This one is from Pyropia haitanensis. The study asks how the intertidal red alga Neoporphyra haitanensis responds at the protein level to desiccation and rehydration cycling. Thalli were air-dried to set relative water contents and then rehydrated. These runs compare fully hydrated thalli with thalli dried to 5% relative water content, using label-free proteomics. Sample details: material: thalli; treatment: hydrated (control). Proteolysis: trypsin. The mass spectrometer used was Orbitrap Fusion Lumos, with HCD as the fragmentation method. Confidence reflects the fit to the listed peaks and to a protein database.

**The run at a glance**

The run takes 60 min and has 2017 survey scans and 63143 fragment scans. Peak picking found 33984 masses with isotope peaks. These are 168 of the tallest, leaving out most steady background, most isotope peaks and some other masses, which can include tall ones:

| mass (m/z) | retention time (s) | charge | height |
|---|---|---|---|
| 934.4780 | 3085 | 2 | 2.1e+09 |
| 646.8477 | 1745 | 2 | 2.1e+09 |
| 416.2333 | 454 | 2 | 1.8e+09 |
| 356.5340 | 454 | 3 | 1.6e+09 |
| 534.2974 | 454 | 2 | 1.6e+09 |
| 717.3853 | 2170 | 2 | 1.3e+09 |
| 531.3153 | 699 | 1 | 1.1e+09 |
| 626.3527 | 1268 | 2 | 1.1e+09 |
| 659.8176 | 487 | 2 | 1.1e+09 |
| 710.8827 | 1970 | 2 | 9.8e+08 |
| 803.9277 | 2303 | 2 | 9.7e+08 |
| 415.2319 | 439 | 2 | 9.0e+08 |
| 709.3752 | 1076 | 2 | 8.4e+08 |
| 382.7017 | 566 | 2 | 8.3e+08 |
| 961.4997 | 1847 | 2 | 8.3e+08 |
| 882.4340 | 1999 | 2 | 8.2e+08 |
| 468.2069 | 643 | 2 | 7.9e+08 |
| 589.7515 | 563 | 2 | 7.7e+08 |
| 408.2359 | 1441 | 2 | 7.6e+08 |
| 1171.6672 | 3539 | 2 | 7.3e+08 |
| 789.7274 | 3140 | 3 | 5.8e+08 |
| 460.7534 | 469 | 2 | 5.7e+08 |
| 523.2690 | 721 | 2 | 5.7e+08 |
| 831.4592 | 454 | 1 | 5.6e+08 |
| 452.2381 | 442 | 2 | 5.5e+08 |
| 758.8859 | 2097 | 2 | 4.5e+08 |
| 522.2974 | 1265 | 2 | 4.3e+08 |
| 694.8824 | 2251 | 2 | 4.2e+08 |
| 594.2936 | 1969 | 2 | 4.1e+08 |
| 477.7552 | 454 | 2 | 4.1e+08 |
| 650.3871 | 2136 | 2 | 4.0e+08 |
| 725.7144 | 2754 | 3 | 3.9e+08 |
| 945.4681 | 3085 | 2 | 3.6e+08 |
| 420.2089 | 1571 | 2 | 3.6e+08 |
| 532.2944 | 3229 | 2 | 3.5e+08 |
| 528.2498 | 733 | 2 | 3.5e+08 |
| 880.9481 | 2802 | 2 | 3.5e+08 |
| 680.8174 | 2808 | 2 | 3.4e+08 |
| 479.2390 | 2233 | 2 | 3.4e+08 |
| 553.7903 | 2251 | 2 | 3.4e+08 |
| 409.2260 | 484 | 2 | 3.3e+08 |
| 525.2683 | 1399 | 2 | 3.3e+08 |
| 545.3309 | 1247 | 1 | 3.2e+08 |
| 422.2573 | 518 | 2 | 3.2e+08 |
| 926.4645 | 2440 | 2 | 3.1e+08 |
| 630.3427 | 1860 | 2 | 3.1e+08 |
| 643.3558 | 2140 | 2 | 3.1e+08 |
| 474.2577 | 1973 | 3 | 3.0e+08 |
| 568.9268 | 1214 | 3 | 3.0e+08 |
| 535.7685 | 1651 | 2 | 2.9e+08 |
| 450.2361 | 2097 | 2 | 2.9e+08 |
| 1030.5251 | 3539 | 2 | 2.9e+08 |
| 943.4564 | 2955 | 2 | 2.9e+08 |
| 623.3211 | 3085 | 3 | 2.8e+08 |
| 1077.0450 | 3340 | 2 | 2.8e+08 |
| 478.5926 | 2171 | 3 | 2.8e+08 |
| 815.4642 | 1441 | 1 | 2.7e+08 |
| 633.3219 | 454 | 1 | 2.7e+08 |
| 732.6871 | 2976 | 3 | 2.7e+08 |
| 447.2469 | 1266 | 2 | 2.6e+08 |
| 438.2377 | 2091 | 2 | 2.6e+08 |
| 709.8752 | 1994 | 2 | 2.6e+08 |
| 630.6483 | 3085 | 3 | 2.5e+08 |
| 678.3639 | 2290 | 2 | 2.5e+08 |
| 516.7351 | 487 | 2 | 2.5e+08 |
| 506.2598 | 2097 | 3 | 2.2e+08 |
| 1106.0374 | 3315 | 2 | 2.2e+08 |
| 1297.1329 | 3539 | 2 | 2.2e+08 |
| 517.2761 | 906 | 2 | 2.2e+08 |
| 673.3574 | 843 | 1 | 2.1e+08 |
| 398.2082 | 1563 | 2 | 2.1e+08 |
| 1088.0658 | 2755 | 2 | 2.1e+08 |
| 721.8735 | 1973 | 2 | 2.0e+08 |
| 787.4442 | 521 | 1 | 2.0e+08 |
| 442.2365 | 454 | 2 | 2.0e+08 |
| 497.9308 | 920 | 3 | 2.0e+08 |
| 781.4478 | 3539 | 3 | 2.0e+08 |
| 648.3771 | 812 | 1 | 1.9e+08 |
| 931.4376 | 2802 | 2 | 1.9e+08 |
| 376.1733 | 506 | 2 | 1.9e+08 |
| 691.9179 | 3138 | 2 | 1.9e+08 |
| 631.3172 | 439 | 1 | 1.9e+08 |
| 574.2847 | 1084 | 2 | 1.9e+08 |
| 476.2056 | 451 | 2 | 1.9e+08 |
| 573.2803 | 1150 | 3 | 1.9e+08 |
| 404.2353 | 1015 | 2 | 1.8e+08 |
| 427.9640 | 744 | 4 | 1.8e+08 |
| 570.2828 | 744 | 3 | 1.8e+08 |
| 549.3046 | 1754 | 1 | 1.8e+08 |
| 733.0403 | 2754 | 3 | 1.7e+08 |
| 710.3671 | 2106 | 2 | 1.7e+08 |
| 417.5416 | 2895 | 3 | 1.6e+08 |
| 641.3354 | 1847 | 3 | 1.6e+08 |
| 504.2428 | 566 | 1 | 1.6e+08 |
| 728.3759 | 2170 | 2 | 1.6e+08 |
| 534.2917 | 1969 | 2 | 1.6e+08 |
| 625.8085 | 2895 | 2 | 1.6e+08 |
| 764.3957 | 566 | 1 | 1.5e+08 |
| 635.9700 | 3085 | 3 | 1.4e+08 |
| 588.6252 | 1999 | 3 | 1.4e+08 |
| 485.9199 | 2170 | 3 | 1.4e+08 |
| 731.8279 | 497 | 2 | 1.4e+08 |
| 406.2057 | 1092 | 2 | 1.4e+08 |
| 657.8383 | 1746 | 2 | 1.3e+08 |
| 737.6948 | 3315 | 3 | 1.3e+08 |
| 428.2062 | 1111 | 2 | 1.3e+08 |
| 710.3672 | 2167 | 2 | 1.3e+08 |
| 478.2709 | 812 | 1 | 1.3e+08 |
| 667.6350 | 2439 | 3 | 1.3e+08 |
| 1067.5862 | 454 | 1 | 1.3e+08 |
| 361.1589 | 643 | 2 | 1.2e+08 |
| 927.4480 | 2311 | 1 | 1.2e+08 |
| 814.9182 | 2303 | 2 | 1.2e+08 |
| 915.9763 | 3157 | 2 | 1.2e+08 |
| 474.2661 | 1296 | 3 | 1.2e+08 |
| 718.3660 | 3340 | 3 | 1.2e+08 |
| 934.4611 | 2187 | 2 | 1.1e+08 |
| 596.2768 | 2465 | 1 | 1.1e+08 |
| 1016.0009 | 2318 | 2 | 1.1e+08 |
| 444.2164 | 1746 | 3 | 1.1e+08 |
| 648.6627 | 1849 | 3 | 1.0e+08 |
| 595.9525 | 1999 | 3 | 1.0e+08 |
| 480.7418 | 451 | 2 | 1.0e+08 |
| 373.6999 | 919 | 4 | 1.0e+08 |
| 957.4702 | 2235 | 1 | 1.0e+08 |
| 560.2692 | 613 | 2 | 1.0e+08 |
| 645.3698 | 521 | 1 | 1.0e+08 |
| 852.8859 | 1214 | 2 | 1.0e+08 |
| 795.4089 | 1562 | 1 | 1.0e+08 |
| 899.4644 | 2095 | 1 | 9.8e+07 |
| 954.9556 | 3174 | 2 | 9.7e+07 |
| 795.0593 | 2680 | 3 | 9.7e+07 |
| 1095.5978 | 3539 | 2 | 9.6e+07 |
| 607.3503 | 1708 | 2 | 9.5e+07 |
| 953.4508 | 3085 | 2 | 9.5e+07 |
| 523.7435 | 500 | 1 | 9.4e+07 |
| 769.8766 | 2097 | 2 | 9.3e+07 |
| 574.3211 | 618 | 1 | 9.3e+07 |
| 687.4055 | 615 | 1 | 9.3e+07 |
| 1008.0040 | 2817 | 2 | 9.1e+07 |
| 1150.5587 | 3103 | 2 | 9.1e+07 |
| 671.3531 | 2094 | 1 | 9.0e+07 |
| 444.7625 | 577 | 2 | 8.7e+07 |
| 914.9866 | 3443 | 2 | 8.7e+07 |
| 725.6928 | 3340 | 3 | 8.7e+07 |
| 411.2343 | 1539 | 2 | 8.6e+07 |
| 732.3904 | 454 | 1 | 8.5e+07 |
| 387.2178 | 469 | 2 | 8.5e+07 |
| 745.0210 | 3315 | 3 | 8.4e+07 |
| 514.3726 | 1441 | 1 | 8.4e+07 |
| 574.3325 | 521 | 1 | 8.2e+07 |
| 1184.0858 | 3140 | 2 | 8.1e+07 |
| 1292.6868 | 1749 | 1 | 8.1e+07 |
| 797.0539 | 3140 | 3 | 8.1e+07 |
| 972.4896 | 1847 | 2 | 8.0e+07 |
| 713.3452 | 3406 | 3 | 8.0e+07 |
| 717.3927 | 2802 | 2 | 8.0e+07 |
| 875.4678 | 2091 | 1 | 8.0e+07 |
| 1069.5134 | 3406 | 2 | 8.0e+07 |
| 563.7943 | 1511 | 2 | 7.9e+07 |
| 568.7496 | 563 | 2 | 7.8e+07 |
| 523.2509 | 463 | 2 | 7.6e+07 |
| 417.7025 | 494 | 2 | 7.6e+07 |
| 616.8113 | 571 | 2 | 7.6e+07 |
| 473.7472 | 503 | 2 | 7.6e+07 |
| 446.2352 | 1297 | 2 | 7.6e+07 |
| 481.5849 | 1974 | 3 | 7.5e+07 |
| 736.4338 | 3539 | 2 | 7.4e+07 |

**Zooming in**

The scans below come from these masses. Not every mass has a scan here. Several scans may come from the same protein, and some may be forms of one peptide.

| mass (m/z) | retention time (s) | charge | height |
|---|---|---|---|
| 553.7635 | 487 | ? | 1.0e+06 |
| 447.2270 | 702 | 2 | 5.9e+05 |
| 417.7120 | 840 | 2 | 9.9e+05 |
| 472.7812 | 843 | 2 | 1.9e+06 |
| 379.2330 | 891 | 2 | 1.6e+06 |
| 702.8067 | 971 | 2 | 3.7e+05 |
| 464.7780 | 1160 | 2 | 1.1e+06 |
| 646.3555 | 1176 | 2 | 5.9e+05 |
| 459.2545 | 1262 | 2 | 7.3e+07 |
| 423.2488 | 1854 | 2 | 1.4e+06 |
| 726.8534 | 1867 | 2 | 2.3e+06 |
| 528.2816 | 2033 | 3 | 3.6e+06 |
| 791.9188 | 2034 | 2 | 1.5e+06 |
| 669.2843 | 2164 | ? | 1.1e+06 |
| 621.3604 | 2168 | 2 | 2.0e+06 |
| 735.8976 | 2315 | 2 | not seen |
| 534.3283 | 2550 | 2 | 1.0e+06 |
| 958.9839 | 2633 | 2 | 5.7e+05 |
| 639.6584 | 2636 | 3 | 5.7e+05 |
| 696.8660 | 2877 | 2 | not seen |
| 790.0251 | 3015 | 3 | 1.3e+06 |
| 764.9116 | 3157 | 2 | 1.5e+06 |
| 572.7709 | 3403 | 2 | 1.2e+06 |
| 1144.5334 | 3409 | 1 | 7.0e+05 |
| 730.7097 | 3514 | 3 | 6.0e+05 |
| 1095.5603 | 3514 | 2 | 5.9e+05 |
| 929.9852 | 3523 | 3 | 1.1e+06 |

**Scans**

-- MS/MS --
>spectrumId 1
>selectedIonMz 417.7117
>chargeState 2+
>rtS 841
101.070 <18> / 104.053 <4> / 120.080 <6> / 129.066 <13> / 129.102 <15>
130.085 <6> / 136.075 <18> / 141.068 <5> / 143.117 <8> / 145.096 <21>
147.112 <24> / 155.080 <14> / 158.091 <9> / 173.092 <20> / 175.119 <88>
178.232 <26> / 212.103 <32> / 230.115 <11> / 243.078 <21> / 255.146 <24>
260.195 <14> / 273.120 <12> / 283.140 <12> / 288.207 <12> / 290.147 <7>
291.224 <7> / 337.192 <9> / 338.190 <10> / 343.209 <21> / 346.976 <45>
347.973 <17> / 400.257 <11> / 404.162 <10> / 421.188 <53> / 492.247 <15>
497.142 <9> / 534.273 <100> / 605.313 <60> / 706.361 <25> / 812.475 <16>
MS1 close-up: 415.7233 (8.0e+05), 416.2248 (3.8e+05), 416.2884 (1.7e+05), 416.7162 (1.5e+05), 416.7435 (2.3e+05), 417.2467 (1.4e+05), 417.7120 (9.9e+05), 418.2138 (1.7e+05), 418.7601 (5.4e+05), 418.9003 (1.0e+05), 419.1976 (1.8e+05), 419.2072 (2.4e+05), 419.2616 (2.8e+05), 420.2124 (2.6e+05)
Matched peaks:
y1 +R 175.119
y2 +D 290.147
y3 +M 421.188
y4 +L 534.273
y5 +A 605.313
y6 +T 706.361
b2 +GA 129.066
b3 +T 230.115
y1-NH3 158.091
y2-NH3 273.120
y3-NH3 404.162
b3-H2O 212.103
b4-H2O 283.140
a2 101.070
internal-AT-CO 145.096
internal-AT 173.092
imm(M) 104.053
Matches:
#1 GATALMDR (0.99)
From: Uncharacterized protein (I4F81_010888, A0ACC3CDQ0, Pyropia yezoensis)

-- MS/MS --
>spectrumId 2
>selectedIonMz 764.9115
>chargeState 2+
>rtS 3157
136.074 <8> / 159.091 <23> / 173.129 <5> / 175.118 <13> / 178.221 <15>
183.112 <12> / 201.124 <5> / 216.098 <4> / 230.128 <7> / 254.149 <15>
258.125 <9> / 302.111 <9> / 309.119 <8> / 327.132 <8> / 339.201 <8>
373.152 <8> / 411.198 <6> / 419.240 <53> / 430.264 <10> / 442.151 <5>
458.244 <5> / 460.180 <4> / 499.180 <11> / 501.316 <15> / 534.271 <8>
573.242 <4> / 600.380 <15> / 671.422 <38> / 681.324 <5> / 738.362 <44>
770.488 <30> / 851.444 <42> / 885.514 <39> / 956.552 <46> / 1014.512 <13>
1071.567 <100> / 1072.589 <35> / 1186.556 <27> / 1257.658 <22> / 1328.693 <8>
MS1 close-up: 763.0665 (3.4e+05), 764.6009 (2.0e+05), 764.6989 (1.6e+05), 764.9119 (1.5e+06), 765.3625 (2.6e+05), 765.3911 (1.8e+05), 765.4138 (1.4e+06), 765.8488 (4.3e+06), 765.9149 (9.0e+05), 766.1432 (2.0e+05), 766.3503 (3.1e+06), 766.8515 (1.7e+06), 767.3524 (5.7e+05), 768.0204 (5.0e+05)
Matched peaks: -
Matches: no reliable match

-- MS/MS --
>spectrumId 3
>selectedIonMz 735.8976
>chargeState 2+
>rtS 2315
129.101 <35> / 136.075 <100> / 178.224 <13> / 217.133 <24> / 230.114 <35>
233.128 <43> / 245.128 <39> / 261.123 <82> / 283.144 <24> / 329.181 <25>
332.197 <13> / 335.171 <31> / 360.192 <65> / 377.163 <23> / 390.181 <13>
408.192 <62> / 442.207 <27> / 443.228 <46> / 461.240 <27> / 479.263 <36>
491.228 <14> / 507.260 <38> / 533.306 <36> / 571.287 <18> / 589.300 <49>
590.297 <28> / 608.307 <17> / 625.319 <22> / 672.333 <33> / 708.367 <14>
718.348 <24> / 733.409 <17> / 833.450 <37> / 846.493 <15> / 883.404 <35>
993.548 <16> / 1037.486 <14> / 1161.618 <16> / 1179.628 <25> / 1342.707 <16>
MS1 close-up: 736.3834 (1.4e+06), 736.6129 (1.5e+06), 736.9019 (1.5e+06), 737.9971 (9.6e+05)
Matched peaks:
y7 733.409
y8 +L 846.493
y11 +DAF 1179.628
y1-H2O 129.101
y11-H2O 1161.618
imm(Y) 136.075
Matches:
#1 KYDAFLASDSIIK (0.90)
From: Uncharacterized protein (I4F81_011237, A0ACC3CFW6, Pyropia yezoensis)

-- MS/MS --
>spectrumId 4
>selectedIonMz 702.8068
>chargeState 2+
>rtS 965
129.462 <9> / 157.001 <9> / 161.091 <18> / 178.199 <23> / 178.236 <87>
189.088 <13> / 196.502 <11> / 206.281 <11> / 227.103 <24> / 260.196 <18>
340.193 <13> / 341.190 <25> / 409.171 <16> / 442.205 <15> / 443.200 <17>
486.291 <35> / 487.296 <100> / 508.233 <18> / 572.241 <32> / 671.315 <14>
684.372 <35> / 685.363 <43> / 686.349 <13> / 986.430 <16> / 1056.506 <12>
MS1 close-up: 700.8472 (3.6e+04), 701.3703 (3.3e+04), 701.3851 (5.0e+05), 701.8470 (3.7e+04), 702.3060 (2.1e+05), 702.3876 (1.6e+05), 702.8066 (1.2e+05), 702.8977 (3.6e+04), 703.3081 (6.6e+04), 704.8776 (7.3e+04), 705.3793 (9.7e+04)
Matched peaks:
y3 +M(ox)DK 409.171
y4 +Y 572.241
y5 +V 671.315
y8 +DSL 986.430
b2 +TS 189.088
a2 161.091
Matches:
#1 TSNDDSLVYM(ox)DK as its M+1 isotope (0.90)
From: Uncharacterized protein (I4F81_009017, A0ACC3C979, Pyropia yezoensis)

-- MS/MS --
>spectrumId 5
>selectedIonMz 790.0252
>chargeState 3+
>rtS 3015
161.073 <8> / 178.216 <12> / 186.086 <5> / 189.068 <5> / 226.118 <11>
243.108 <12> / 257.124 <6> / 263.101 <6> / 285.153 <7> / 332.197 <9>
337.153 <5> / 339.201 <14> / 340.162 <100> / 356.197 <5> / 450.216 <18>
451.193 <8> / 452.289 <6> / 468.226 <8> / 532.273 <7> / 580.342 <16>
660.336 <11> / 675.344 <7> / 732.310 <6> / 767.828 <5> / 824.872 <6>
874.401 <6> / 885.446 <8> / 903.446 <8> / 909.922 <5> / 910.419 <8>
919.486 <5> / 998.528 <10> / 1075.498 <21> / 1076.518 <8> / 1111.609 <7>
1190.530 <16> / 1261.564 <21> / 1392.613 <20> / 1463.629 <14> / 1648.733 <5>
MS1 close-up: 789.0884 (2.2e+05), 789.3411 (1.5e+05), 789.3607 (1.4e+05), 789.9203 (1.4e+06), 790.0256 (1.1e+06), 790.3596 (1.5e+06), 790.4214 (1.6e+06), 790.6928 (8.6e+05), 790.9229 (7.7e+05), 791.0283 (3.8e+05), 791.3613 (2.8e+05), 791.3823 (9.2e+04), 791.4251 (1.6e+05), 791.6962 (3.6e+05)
Matched peaks: -
Matches: no reliable match

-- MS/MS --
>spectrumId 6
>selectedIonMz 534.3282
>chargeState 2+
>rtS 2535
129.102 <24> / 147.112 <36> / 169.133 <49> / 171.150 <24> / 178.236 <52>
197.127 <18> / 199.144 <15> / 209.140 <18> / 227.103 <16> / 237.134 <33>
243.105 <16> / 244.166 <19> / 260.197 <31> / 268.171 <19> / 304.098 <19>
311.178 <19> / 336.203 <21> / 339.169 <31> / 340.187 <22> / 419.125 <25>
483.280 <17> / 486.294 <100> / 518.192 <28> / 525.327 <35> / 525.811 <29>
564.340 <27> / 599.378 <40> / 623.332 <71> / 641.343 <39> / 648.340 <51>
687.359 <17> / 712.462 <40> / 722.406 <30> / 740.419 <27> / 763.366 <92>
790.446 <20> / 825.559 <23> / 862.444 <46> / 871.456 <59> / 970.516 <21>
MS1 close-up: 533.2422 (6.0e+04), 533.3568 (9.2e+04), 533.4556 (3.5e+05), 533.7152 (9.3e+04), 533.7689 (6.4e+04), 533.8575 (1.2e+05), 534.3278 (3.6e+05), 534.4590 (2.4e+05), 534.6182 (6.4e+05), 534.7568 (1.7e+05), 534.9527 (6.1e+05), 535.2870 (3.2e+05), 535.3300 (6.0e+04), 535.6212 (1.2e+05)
Matched peaks:
y1 +K 147.112
y2 +I 260.197
y4 +PE 486.294
y5 +L 599.378
y6 +L 712.462
y7 +I 825.559
b2 +QN 243.105
y1-H2O 129.102
b3-NH3 339.169
b7-H2O 790.446
p-H2O++ 525.327
p-NH3++ 525.811
internal-LPE 340.187
Matches:
#1 QNILLPEIK (0.99)
From: Large ribosomal subunit protein bL9c (rpl9, M9PR02, Pyropia haitanensis)

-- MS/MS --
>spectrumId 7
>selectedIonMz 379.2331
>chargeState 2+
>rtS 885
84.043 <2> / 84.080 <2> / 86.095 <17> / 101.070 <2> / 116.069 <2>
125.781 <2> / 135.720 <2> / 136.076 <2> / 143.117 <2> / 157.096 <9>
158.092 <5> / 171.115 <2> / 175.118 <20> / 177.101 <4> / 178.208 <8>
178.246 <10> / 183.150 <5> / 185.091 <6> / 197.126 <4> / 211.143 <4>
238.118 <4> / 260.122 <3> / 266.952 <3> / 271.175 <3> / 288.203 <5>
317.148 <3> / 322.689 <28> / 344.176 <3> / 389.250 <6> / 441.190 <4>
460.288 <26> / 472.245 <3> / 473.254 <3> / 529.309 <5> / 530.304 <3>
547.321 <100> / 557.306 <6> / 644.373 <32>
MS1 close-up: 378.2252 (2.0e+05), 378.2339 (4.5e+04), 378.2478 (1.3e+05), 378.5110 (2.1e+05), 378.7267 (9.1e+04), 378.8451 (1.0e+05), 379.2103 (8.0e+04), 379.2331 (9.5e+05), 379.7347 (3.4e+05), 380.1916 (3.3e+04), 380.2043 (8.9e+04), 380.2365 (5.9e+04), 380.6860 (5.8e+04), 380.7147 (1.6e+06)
Matched peaks:
y1 +R 175.118
y2 +I 288.203
y3 +T 389.250
y4 +A 460.288
y5 +S 547.321
y6 +P 644.373
y6++ 322.689
b2 +LP 211.143
y1-NH3 158.092
y2-NH3 271.175
y5-H2O 529.309
a2 183.150
internal-PS-CO 157.096
internal-PS 185.091
internal-SAT 260.122
imm(L/I) 86.095
Matches:
#1 LPSATIR (0.99)
From: Uncharacterized protein (I4F81_011237, A0ACC3CFW6, Pyropia yezoensis)

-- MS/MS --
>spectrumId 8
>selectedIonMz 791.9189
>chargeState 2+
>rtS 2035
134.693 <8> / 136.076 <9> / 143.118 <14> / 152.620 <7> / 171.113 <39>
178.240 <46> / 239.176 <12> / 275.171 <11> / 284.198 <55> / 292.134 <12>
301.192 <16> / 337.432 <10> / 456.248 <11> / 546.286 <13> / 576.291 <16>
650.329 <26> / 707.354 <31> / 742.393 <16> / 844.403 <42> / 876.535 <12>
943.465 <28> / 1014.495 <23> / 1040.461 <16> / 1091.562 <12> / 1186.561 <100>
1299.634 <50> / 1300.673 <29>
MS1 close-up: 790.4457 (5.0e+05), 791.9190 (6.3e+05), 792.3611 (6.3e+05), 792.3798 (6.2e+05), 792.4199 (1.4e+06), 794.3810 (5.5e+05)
Matched peaks:
y2 +QK 275.171
y5 +TEA 576.291
y7 +HM 844.403
y8 +V 943.465
y9 +A 1014.495
y11 +GD 1186.561
y12 +L 1299.634
y12++ 650.329
y14++ +AI 742.393
b2 +VA 171.113
b3 +I 284.198
a2 143.118
Matches:
#1 VAILGDAVHMTEAQK (0.99)
From: Uncharacterized protein (I4F81_011237, A0ACC3CFW6, Pyropia yezoensis)

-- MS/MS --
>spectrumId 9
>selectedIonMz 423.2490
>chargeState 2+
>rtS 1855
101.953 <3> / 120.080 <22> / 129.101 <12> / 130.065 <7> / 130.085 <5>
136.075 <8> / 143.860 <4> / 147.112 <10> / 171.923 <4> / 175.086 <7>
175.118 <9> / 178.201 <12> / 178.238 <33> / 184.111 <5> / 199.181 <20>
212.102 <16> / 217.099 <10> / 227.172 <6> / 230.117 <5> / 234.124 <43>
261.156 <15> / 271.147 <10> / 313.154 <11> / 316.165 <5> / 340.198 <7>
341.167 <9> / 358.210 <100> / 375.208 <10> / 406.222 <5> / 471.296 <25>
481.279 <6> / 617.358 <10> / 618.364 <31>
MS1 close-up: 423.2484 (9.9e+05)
Matched peaks:
y1 +K 147.112
y2 +N 261.156
y3 +P 358.210
y4 +I 471.296
b3 +NFL 375.208
y1-H2O 129.101
y1-NH3 130.085
y3-H2O 340.198
a2 234.124
internal-PN-CO 184.111
internal-PN 212.102
imm(F) 120.080
Matches:
#1 NFLIPNK (0.80)
#2 other (0.20)
From: Large ribosomal subunit protein bL9c (rpl9, M9PR02, Pyropia haitanensis), if the peptide is right

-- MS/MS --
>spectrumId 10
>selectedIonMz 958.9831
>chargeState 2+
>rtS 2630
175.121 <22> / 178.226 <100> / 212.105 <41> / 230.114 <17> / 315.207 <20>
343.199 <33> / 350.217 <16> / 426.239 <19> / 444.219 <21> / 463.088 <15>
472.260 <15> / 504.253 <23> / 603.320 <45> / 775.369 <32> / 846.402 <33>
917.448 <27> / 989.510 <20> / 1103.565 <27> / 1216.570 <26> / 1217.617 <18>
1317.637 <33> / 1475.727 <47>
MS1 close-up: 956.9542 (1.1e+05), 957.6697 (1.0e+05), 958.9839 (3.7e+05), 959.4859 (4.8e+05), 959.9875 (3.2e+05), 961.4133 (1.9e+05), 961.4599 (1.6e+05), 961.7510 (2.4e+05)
Matched peaks:
y5 504.253
y6 +V 603.320
y8 +GD 775.369
y9 +A 846.402
y10 +A 917.448
y13 +IDA 1216.570
y14 +T 1317.637
y16 +SA 1475.727
b3 +ASA 230.114
b4 +L 343.199
b3-H2O 212.105
a4 315.207
Matches:
#1 ASALVSATIDAAAGDVGNDAK (0.90)
From: Uncharacterized protein (I4F81_010888, A0ACC3CDQ0, Pyropia yezoensis)

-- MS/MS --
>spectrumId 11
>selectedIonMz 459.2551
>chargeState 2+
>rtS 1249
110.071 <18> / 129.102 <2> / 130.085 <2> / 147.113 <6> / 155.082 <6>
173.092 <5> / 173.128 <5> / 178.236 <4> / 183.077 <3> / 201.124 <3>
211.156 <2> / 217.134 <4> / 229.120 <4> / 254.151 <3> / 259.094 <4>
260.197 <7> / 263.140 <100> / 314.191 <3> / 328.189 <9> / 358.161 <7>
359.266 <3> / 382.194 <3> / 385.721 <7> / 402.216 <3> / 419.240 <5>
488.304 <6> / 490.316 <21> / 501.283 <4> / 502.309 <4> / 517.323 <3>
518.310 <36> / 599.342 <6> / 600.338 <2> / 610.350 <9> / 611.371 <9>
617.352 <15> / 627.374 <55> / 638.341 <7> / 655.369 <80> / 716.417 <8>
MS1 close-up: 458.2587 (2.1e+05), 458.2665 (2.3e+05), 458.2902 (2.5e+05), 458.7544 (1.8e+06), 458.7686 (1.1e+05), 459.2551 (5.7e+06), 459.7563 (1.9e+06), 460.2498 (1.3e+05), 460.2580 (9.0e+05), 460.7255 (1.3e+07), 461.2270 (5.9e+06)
Matched peaks:
y1 +K 147.113
y2 +L 260.197
y3 +V 359.266
y4 +E 488.304
y5 +E 617.352
y6 +V 716.417
y1-H2O 129.102
y1-NH3 130.085
y5-H2O 599.342
y7-NH3++ 385.721
b2-H2O 183.077
a2 173.092
Matches:
#1 EAVEEVLK as its M+1 isotope (0.90)
From: Uncharacterized protein (I4F81_011237, A0ACC3CFW6, Pyropia yezoensis)

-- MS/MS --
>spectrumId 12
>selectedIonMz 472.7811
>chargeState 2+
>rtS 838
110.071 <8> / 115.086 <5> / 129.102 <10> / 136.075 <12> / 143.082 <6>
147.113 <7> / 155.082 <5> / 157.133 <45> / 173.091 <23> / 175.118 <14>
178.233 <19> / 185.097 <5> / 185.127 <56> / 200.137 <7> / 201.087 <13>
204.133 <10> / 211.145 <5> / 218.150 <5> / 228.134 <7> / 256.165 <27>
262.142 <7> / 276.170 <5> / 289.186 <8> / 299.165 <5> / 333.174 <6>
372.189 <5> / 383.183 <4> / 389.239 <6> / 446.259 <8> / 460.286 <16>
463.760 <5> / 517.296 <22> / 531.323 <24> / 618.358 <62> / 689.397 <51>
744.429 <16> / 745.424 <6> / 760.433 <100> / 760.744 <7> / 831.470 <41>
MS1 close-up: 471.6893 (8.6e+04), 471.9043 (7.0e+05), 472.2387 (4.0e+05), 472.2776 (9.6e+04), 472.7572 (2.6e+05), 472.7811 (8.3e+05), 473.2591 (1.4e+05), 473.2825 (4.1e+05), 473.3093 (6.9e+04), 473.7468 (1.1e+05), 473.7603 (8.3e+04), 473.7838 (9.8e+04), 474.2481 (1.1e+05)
Matched peaks:
y1 +R 175.118
y2 +T 276.170
y4 +AI 460.286
y5 +A 531.323
y6 +S 618.358
y7 +A 689.397
y8 +A 760.433
y9 +A 831.470
b2 +LA 185.127
b3 +A 256.165
a2 157.133
internal-AA-CO 115.086
internal-AA 143.082
Matches:
#1 LAAASAAITR (0.99)
From: Uncharacterized protein (I4F81_010888, A0ACC3CDQ0, Pyropia yezoensis)

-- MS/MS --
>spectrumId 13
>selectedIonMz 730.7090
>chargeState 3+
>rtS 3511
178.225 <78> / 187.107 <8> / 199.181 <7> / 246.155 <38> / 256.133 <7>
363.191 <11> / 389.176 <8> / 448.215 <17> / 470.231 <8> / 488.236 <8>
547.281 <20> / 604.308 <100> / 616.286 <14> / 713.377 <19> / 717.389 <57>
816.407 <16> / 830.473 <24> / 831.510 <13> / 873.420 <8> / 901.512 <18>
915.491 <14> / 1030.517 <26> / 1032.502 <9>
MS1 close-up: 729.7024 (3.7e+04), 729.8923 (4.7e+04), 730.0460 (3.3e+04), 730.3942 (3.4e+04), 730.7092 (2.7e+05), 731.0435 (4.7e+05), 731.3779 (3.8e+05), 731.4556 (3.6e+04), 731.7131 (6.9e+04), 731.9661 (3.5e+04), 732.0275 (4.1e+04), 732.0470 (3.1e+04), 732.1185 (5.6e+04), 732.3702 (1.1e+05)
Matched peaks:
y2 +AR 246.155
y4 +SD 448.215
y5 +V 547.281
y6 +G 604.308
y7 +L 717.389
y8 +L 830.473
y9 +A 901.512
b2 +VS 187.107
b5 +SDV 488.236
b6 +Q 616.286
b8 +SL 816.407
b9 +V 915.491
b10 +D 1030.517
b3-H2O 256.133
b5-H2O 470.231
Matches:
#1 VSSDVQSLVDMQALLGVSDAR (0.99)
From: Uncharacterized protein (I4F81_010888, A0ACC3CDQ0, Pyropia yezoensis)

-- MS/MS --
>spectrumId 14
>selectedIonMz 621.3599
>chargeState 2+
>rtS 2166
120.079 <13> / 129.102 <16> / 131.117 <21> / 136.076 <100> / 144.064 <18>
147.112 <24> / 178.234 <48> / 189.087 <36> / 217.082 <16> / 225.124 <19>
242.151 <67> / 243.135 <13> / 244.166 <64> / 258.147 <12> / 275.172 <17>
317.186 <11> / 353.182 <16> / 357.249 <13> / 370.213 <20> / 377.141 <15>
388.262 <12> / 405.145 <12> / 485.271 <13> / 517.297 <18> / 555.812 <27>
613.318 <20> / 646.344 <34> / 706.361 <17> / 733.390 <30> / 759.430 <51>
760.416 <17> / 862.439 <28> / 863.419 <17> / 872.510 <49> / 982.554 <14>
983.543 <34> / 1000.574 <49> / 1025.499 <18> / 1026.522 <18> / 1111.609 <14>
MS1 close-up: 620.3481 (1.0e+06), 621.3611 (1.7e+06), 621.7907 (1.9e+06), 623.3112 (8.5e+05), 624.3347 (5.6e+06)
Matched peaks:
y1 +K 147.112
y2 +Q 275.172
y3 +I 388.262
y4 +E 517.297
y5 +E 646.344
y6 +L 759.430
y7 +L 872.510
y8 +Q 1000.574
b2 +IQ 242.151
b3 +Q 370.213
y1-H2O 129.102
y2-NH3 258.147
y8-H2O 982.554
y8-NH3 983.543
y9-NH3 1111.609
y9-H2O++ 555.812
b2-NH3 225.124
b3-NH3 353.182
internal-LE 243.135
Matches:
#1 IQQLLEEIQK (0.99)
From: Large ribosomal subunit protein bL9c (rpl9, M9PR02, Pyropia haitanensis)

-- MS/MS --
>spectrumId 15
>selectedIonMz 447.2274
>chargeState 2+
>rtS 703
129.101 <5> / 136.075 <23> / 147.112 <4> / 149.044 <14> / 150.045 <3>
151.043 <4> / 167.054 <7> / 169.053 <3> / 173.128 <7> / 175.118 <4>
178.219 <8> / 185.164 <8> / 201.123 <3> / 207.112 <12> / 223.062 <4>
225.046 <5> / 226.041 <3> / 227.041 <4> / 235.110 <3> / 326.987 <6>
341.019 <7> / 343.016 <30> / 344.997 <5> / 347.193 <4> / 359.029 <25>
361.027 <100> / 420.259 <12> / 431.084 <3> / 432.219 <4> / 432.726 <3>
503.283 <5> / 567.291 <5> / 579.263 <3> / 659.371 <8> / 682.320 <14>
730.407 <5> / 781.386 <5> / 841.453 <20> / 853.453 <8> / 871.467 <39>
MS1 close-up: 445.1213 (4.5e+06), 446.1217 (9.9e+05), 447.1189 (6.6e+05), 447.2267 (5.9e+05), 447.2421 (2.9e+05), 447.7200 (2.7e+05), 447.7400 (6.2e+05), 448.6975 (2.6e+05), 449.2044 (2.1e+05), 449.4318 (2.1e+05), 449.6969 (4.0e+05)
Matched peaks: -
Matches: not identified

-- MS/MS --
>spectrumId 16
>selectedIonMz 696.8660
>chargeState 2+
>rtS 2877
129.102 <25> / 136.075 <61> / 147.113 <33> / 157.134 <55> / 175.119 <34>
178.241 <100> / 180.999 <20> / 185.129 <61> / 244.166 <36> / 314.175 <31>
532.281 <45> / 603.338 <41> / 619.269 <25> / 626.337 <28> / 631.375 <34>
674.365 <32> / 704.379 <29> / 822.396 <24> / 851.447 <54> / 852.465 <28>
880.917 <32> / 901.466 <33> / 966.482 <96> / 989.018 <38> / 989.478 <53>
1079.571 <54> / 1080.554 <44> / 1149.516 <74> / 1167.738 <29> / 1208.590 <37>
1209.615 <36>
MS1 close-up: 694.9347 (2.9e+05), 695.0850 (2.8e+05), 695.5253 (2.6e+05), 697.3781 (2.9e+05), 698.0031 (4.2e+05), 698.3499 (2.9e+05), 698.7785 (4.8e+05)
Matched peaks:
y1 +R 175.119
y4 +PYP 532.281
y5 +A 603.338
y6 +T 704.379
y7 +F 851.447
y8 +D 966.482
y9 +I 1079.571
y10 +E 1208.590
b2 +AL 185.129
b3 +E 314.175
a2 157.134
imm(Y) 136.075
Matches:
#1 ALEIDFTAPYPR (0.95)
From: Uncharacterized protein (I4F81_006575, A0ACC3C242, Pyropia yezoensis)

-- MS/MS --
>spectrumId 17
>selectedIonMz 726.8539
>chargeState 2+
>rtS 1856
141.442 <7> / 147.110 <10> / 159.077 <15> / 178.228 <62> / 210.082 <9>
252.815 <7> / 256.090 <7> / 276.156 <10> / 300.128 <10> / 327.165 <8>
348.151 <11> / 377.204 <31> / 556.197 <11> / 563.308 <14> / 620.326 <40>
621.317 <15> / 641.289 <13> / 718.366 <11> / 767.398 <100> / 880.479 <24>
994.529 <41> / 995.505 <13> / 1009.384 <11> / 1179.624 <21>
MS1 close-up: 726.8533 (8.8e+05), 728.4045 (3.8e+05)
Matched peaks:
y1 +K 147.110
y2 +E 276.156
y3 +T 377.204
y5 +SV 563.308
y6 +G 620.326
y7 +F 767.398
y8 +I 880.479
y9 +N 994.529
b2 +TG 159.077
b3-H2O 256.090
b6-NH3 556.197
Matches:
#1 TGDGQNIFGSVTEK (0.99)
From: Large ribosomal subunit protein bL9c (rpl9, M9PR02, Pyropia haitanensis)

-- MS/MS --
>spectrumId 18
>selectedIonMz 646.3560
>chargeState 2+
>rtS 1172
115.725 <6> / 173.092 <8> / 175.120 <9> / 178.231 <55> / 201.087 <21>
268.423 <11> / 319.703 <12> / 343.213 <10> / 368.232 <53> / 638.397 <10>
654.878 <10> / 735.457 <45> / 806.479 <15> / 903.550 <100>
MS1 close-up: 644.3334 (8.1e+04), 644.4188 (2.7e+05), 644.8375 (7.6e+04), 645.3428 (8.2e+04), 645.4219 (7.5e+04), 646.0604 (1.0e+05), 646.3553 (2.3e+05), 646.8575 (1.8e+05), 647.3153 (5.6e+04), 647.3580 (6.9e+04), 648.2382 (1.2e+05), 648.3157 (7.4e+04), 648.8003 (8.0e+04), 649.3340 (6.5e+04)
Matched peaks:
y1 +R 175.120
y3 +PA 343.213
y6 +PVV 638.397
y6++ 319.703
y7 +P 735.457
y7++ 368.232
y8 +A 806.479
y9 +P 903.550
b2 +AE 201.087
a2 173.092
Matches:
#1 AESTPAPPVVPAR (0.99)
From: Uncharacterized protein (I4F81_012814, A0ACC3CJI2, Pyropia yezoensis)

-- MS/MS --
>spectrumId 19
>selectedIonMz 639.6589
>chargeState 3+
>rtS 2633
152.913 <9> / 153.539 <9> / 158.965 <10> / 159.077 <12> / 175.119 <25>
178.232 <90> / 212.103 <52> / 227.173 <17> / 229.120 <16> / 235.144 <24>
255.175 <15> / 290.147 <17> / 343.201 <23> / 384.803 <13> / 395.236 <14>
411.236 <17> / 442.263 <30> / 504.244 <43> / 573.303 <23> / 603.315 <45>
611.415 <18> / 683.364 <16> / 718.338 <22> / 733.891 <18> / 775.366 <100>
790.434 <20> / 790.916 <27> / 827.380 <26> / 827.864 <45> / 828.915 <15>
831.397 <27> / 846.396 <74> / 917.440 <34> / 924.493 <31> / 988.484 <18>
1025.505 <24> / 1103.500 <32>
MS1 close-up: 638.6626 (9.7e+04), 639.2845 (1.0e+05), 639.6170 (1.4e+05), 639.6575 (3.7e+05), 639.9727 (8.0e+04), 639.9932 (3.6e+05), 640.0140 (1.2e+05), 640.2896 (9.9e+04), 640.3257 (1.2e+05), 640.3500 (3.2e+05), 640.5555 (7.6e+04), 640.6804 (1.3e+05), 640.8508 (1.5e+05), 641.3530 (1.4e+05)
Same neutral mass as scan 10, at another charge and at about the same time. Recurring here: scan 10's b4, y5, y6, y8, y9 and y10.
Matched peaks:
y5 504.244
y6 +V 603.315
y7 +D 718.338
y8 +G 775.366
y9 +A 846.396
y10 +A 917.440
y11 +A 988.484
y12 +D 1103.500
b2 +AS 159.077
b4 +AL 343.201
b5 +V 442.263
b3-H2O 212.103
b8-H2O 683.364
internal-ID 229.120
Matches:
#1 ASALVSATIDAAAGDVGNDAK (0.99)
From: Uncharacterized protein (I4F81_010888, A0ACC3CDQ0, Pyropia yezoensis)

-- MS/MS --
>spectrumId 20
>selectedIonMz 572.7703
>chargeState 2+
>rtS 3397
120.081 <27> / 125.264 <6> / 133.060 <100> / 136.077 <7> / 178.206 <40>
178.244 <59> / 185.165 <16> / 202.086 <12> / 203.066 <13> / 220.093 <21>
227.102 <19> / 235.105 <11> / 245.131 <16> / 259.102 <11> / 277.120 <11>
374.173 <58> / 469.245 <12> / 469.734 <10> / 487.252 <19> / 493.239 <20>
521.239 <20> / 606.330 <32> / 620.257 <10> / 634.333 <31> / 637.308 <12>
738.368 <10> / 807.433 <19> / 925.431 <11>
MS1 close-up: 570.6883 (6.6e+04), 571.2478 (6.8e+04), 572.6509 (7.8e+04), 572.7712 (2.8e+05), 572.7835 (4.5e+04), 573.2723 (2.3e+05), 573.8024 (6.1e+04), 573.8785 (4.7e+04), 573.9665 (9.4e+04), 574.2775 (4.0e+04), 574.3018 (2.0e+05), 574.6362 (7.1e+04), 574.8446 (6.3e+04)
Matched peaks:
y1 +N 133.060
y2 +S 220.093
y3 +G 277.120
b2 +FP 245.131
b3 +E 374.173
b4 +F 521.239
b5 +I 634.333
b8 +FSG 925.431
y2-H2O 202.086
y2-NH3 203.066
y3-H2O 259.102
a5 606.330
internal-PE 227.102
imm(F) 120.081
Matches:
#1 FPEFIFSGSN (0.99)
From: Small ribosomal subunit protein cS23 (ycf65, M9PQQ8, Pyropia haitanensis)

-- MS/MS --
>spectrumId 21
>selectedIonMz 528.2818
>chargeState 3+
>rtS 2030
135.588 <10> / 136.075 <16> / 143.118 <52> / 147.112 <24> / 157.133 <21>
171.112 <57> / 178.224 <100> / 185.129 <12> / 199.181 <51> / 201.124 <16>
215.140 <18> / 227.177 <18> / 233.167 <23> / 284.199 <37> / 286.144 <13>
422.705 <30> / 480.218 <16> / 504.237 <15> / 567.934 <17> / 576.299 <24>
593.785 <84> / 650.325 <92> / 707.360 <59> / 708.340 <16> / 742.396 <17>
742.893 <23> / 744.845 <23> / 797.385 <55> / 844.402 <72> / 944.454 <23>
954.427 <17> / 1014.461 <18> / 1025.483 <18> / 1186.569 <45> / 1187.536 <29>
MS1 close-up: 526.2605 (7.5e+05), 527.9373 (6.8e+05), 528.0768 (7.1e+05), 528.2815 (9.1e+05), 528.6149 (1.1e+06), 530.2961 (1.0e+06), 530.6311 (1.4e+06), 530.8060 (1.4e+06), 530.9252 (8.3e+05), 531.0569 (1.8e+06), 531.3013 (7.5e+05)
The same neutral mass as scan 8, at another charge and at about the same time. Recurring here: scan 8's b2, b3, y5, y7, y11, y12++ and y14++.
Matched peaks:
y1 +K 147.112
y5 576.299
y7 +HM 844.402
y7++ 422.705
y11 1186.569
y11++ 593.785
y12++ +L 650.325
y14++ +AI 742.396
b2 +VA 171.112
b3 +I 284.199
a2 143.118
internal-AI-CO 157.133
internal-AI 185.129
internal-IL-CO 199.181
internal-IL 227.177
y14++ isotope 742.893
Matches:
#1 VAILGDAVHMTEAQK (0.99)
From: Uncharacterized protein (I4F81_011237, A0ACC3CFW6, Pyropia yezoensis)

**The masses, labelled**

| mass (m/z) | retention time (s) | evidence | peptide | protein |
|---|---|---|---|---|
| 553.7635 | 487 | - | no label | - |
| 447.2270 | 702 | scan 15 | no label | - |
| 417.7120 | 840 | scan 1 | GATALMDR | Uncharacterized protein (A0ACC3CDQ0) |
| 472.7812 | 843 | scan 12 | LAAASAAITR | Uncharacterized protein (A0ACC3CDQ0) |
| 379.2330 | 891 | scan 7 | LPSATIR | Uncharacterized protein (A0ACC3CFW6) |
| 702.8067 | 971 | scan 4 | TSNDDSLVYM(ox)DK as its M+1 isotope | Uncharacterized protein (A0ACC3C979) |
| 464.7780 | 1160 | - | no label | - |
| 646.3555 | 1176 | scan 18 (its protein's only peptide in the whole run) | AESTPAPPVVPAR | Uncharacterized protein (A0ACC3CJI2) (rests on one peptide) |
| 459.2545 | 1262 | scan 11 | EAVEEVLK as its M+1 isotope | Uncharacterized protein (A0ACC3CFW6) |
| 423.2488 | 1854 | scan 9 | NFLIPNK (uncertain) | rpl9, if the peptide is right |
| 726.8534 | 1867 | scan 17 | TGDGQNIFGSVTEK | rpl9 |
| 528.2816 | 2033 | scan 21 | VAILGDAVHMTEAQK | Uncharacterized protein (A0ACC3CFW6) |
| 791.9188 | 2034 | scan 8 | VAILGDAVHMTEAQK | Uncharacterized protein (A0ACC3CFW6) |
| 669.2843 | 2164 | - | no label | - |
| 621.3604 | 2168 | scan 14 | IQQLLEEIQK | rpl9 |
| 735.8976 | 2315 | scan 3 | KYDAFLASDSIIK | Uncharacterized protein (A0ACC3CFW6) |
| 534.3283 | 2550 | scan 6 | QNILLPEIK | rpl9 |
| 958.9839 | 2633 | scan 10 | ASALVSATIDAAAGDVGNDAK | Uncharacterized protein (A0ACC3CDQ0) |
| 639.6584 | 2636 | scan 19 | ASALVSATIDAAAGDVGNDAK | Uncharacterized protein (A0ACC3CDQ0) |
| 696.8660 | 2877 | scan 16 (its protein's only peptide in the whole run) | ALEIDFTAPYPR | Uncharacterized protein (A0ACC3C242) (rests on one peptide) |
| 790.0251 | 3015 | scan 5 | no label | - |
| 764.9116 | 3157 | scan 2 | no label | - |
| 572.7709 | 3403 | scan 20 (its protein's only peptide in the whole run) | FPEFIFSGSN | ycf65 (rests on one peptide) |
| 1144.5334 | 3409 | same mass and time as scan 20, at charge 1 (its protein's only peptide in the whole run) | FPEFIFSGSN | ycf65 (rests on one peptide) |
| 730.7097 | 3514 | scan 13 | VSSDVQSLVDMQALLGVSDAR | Uncharacterized protein (A0ACC3CDQ0) |
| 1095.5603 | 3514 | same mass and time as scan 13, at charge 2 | VSSDVQSLVDMQALLGVSDAR | Uncharacterized protein (A0ACC3CDQ0) |
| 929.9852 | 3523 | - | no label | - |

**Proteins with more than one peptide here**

- Scans 1, 10, 12, 13 and 19: 4 peptides of Uncharacterized protein (I4F81_010888, A0ACC3CDQ0, Pyropia yezoensis). These scans cover residues 419-457 and 520-540 of its 677 residues.
- Scans 3, 7, 8, 11 and 21: 4 peptides of Uncharacterized protein (I4F81_011237, A0ACC3CFW6, Pyropia yezoensis). These scans cover residues 5-19, 65-79 and 106-118 of its 217 residues.
- Scans 6, 14 and 17: 3 peptides of Large ribosomal subunit protein bL9c (rpl9, M9PR02, Pyropia haitanensis). These scans cover residues 73-82, 89-102 and 119-127 of its 155 residues. Scan 9 may belong here too.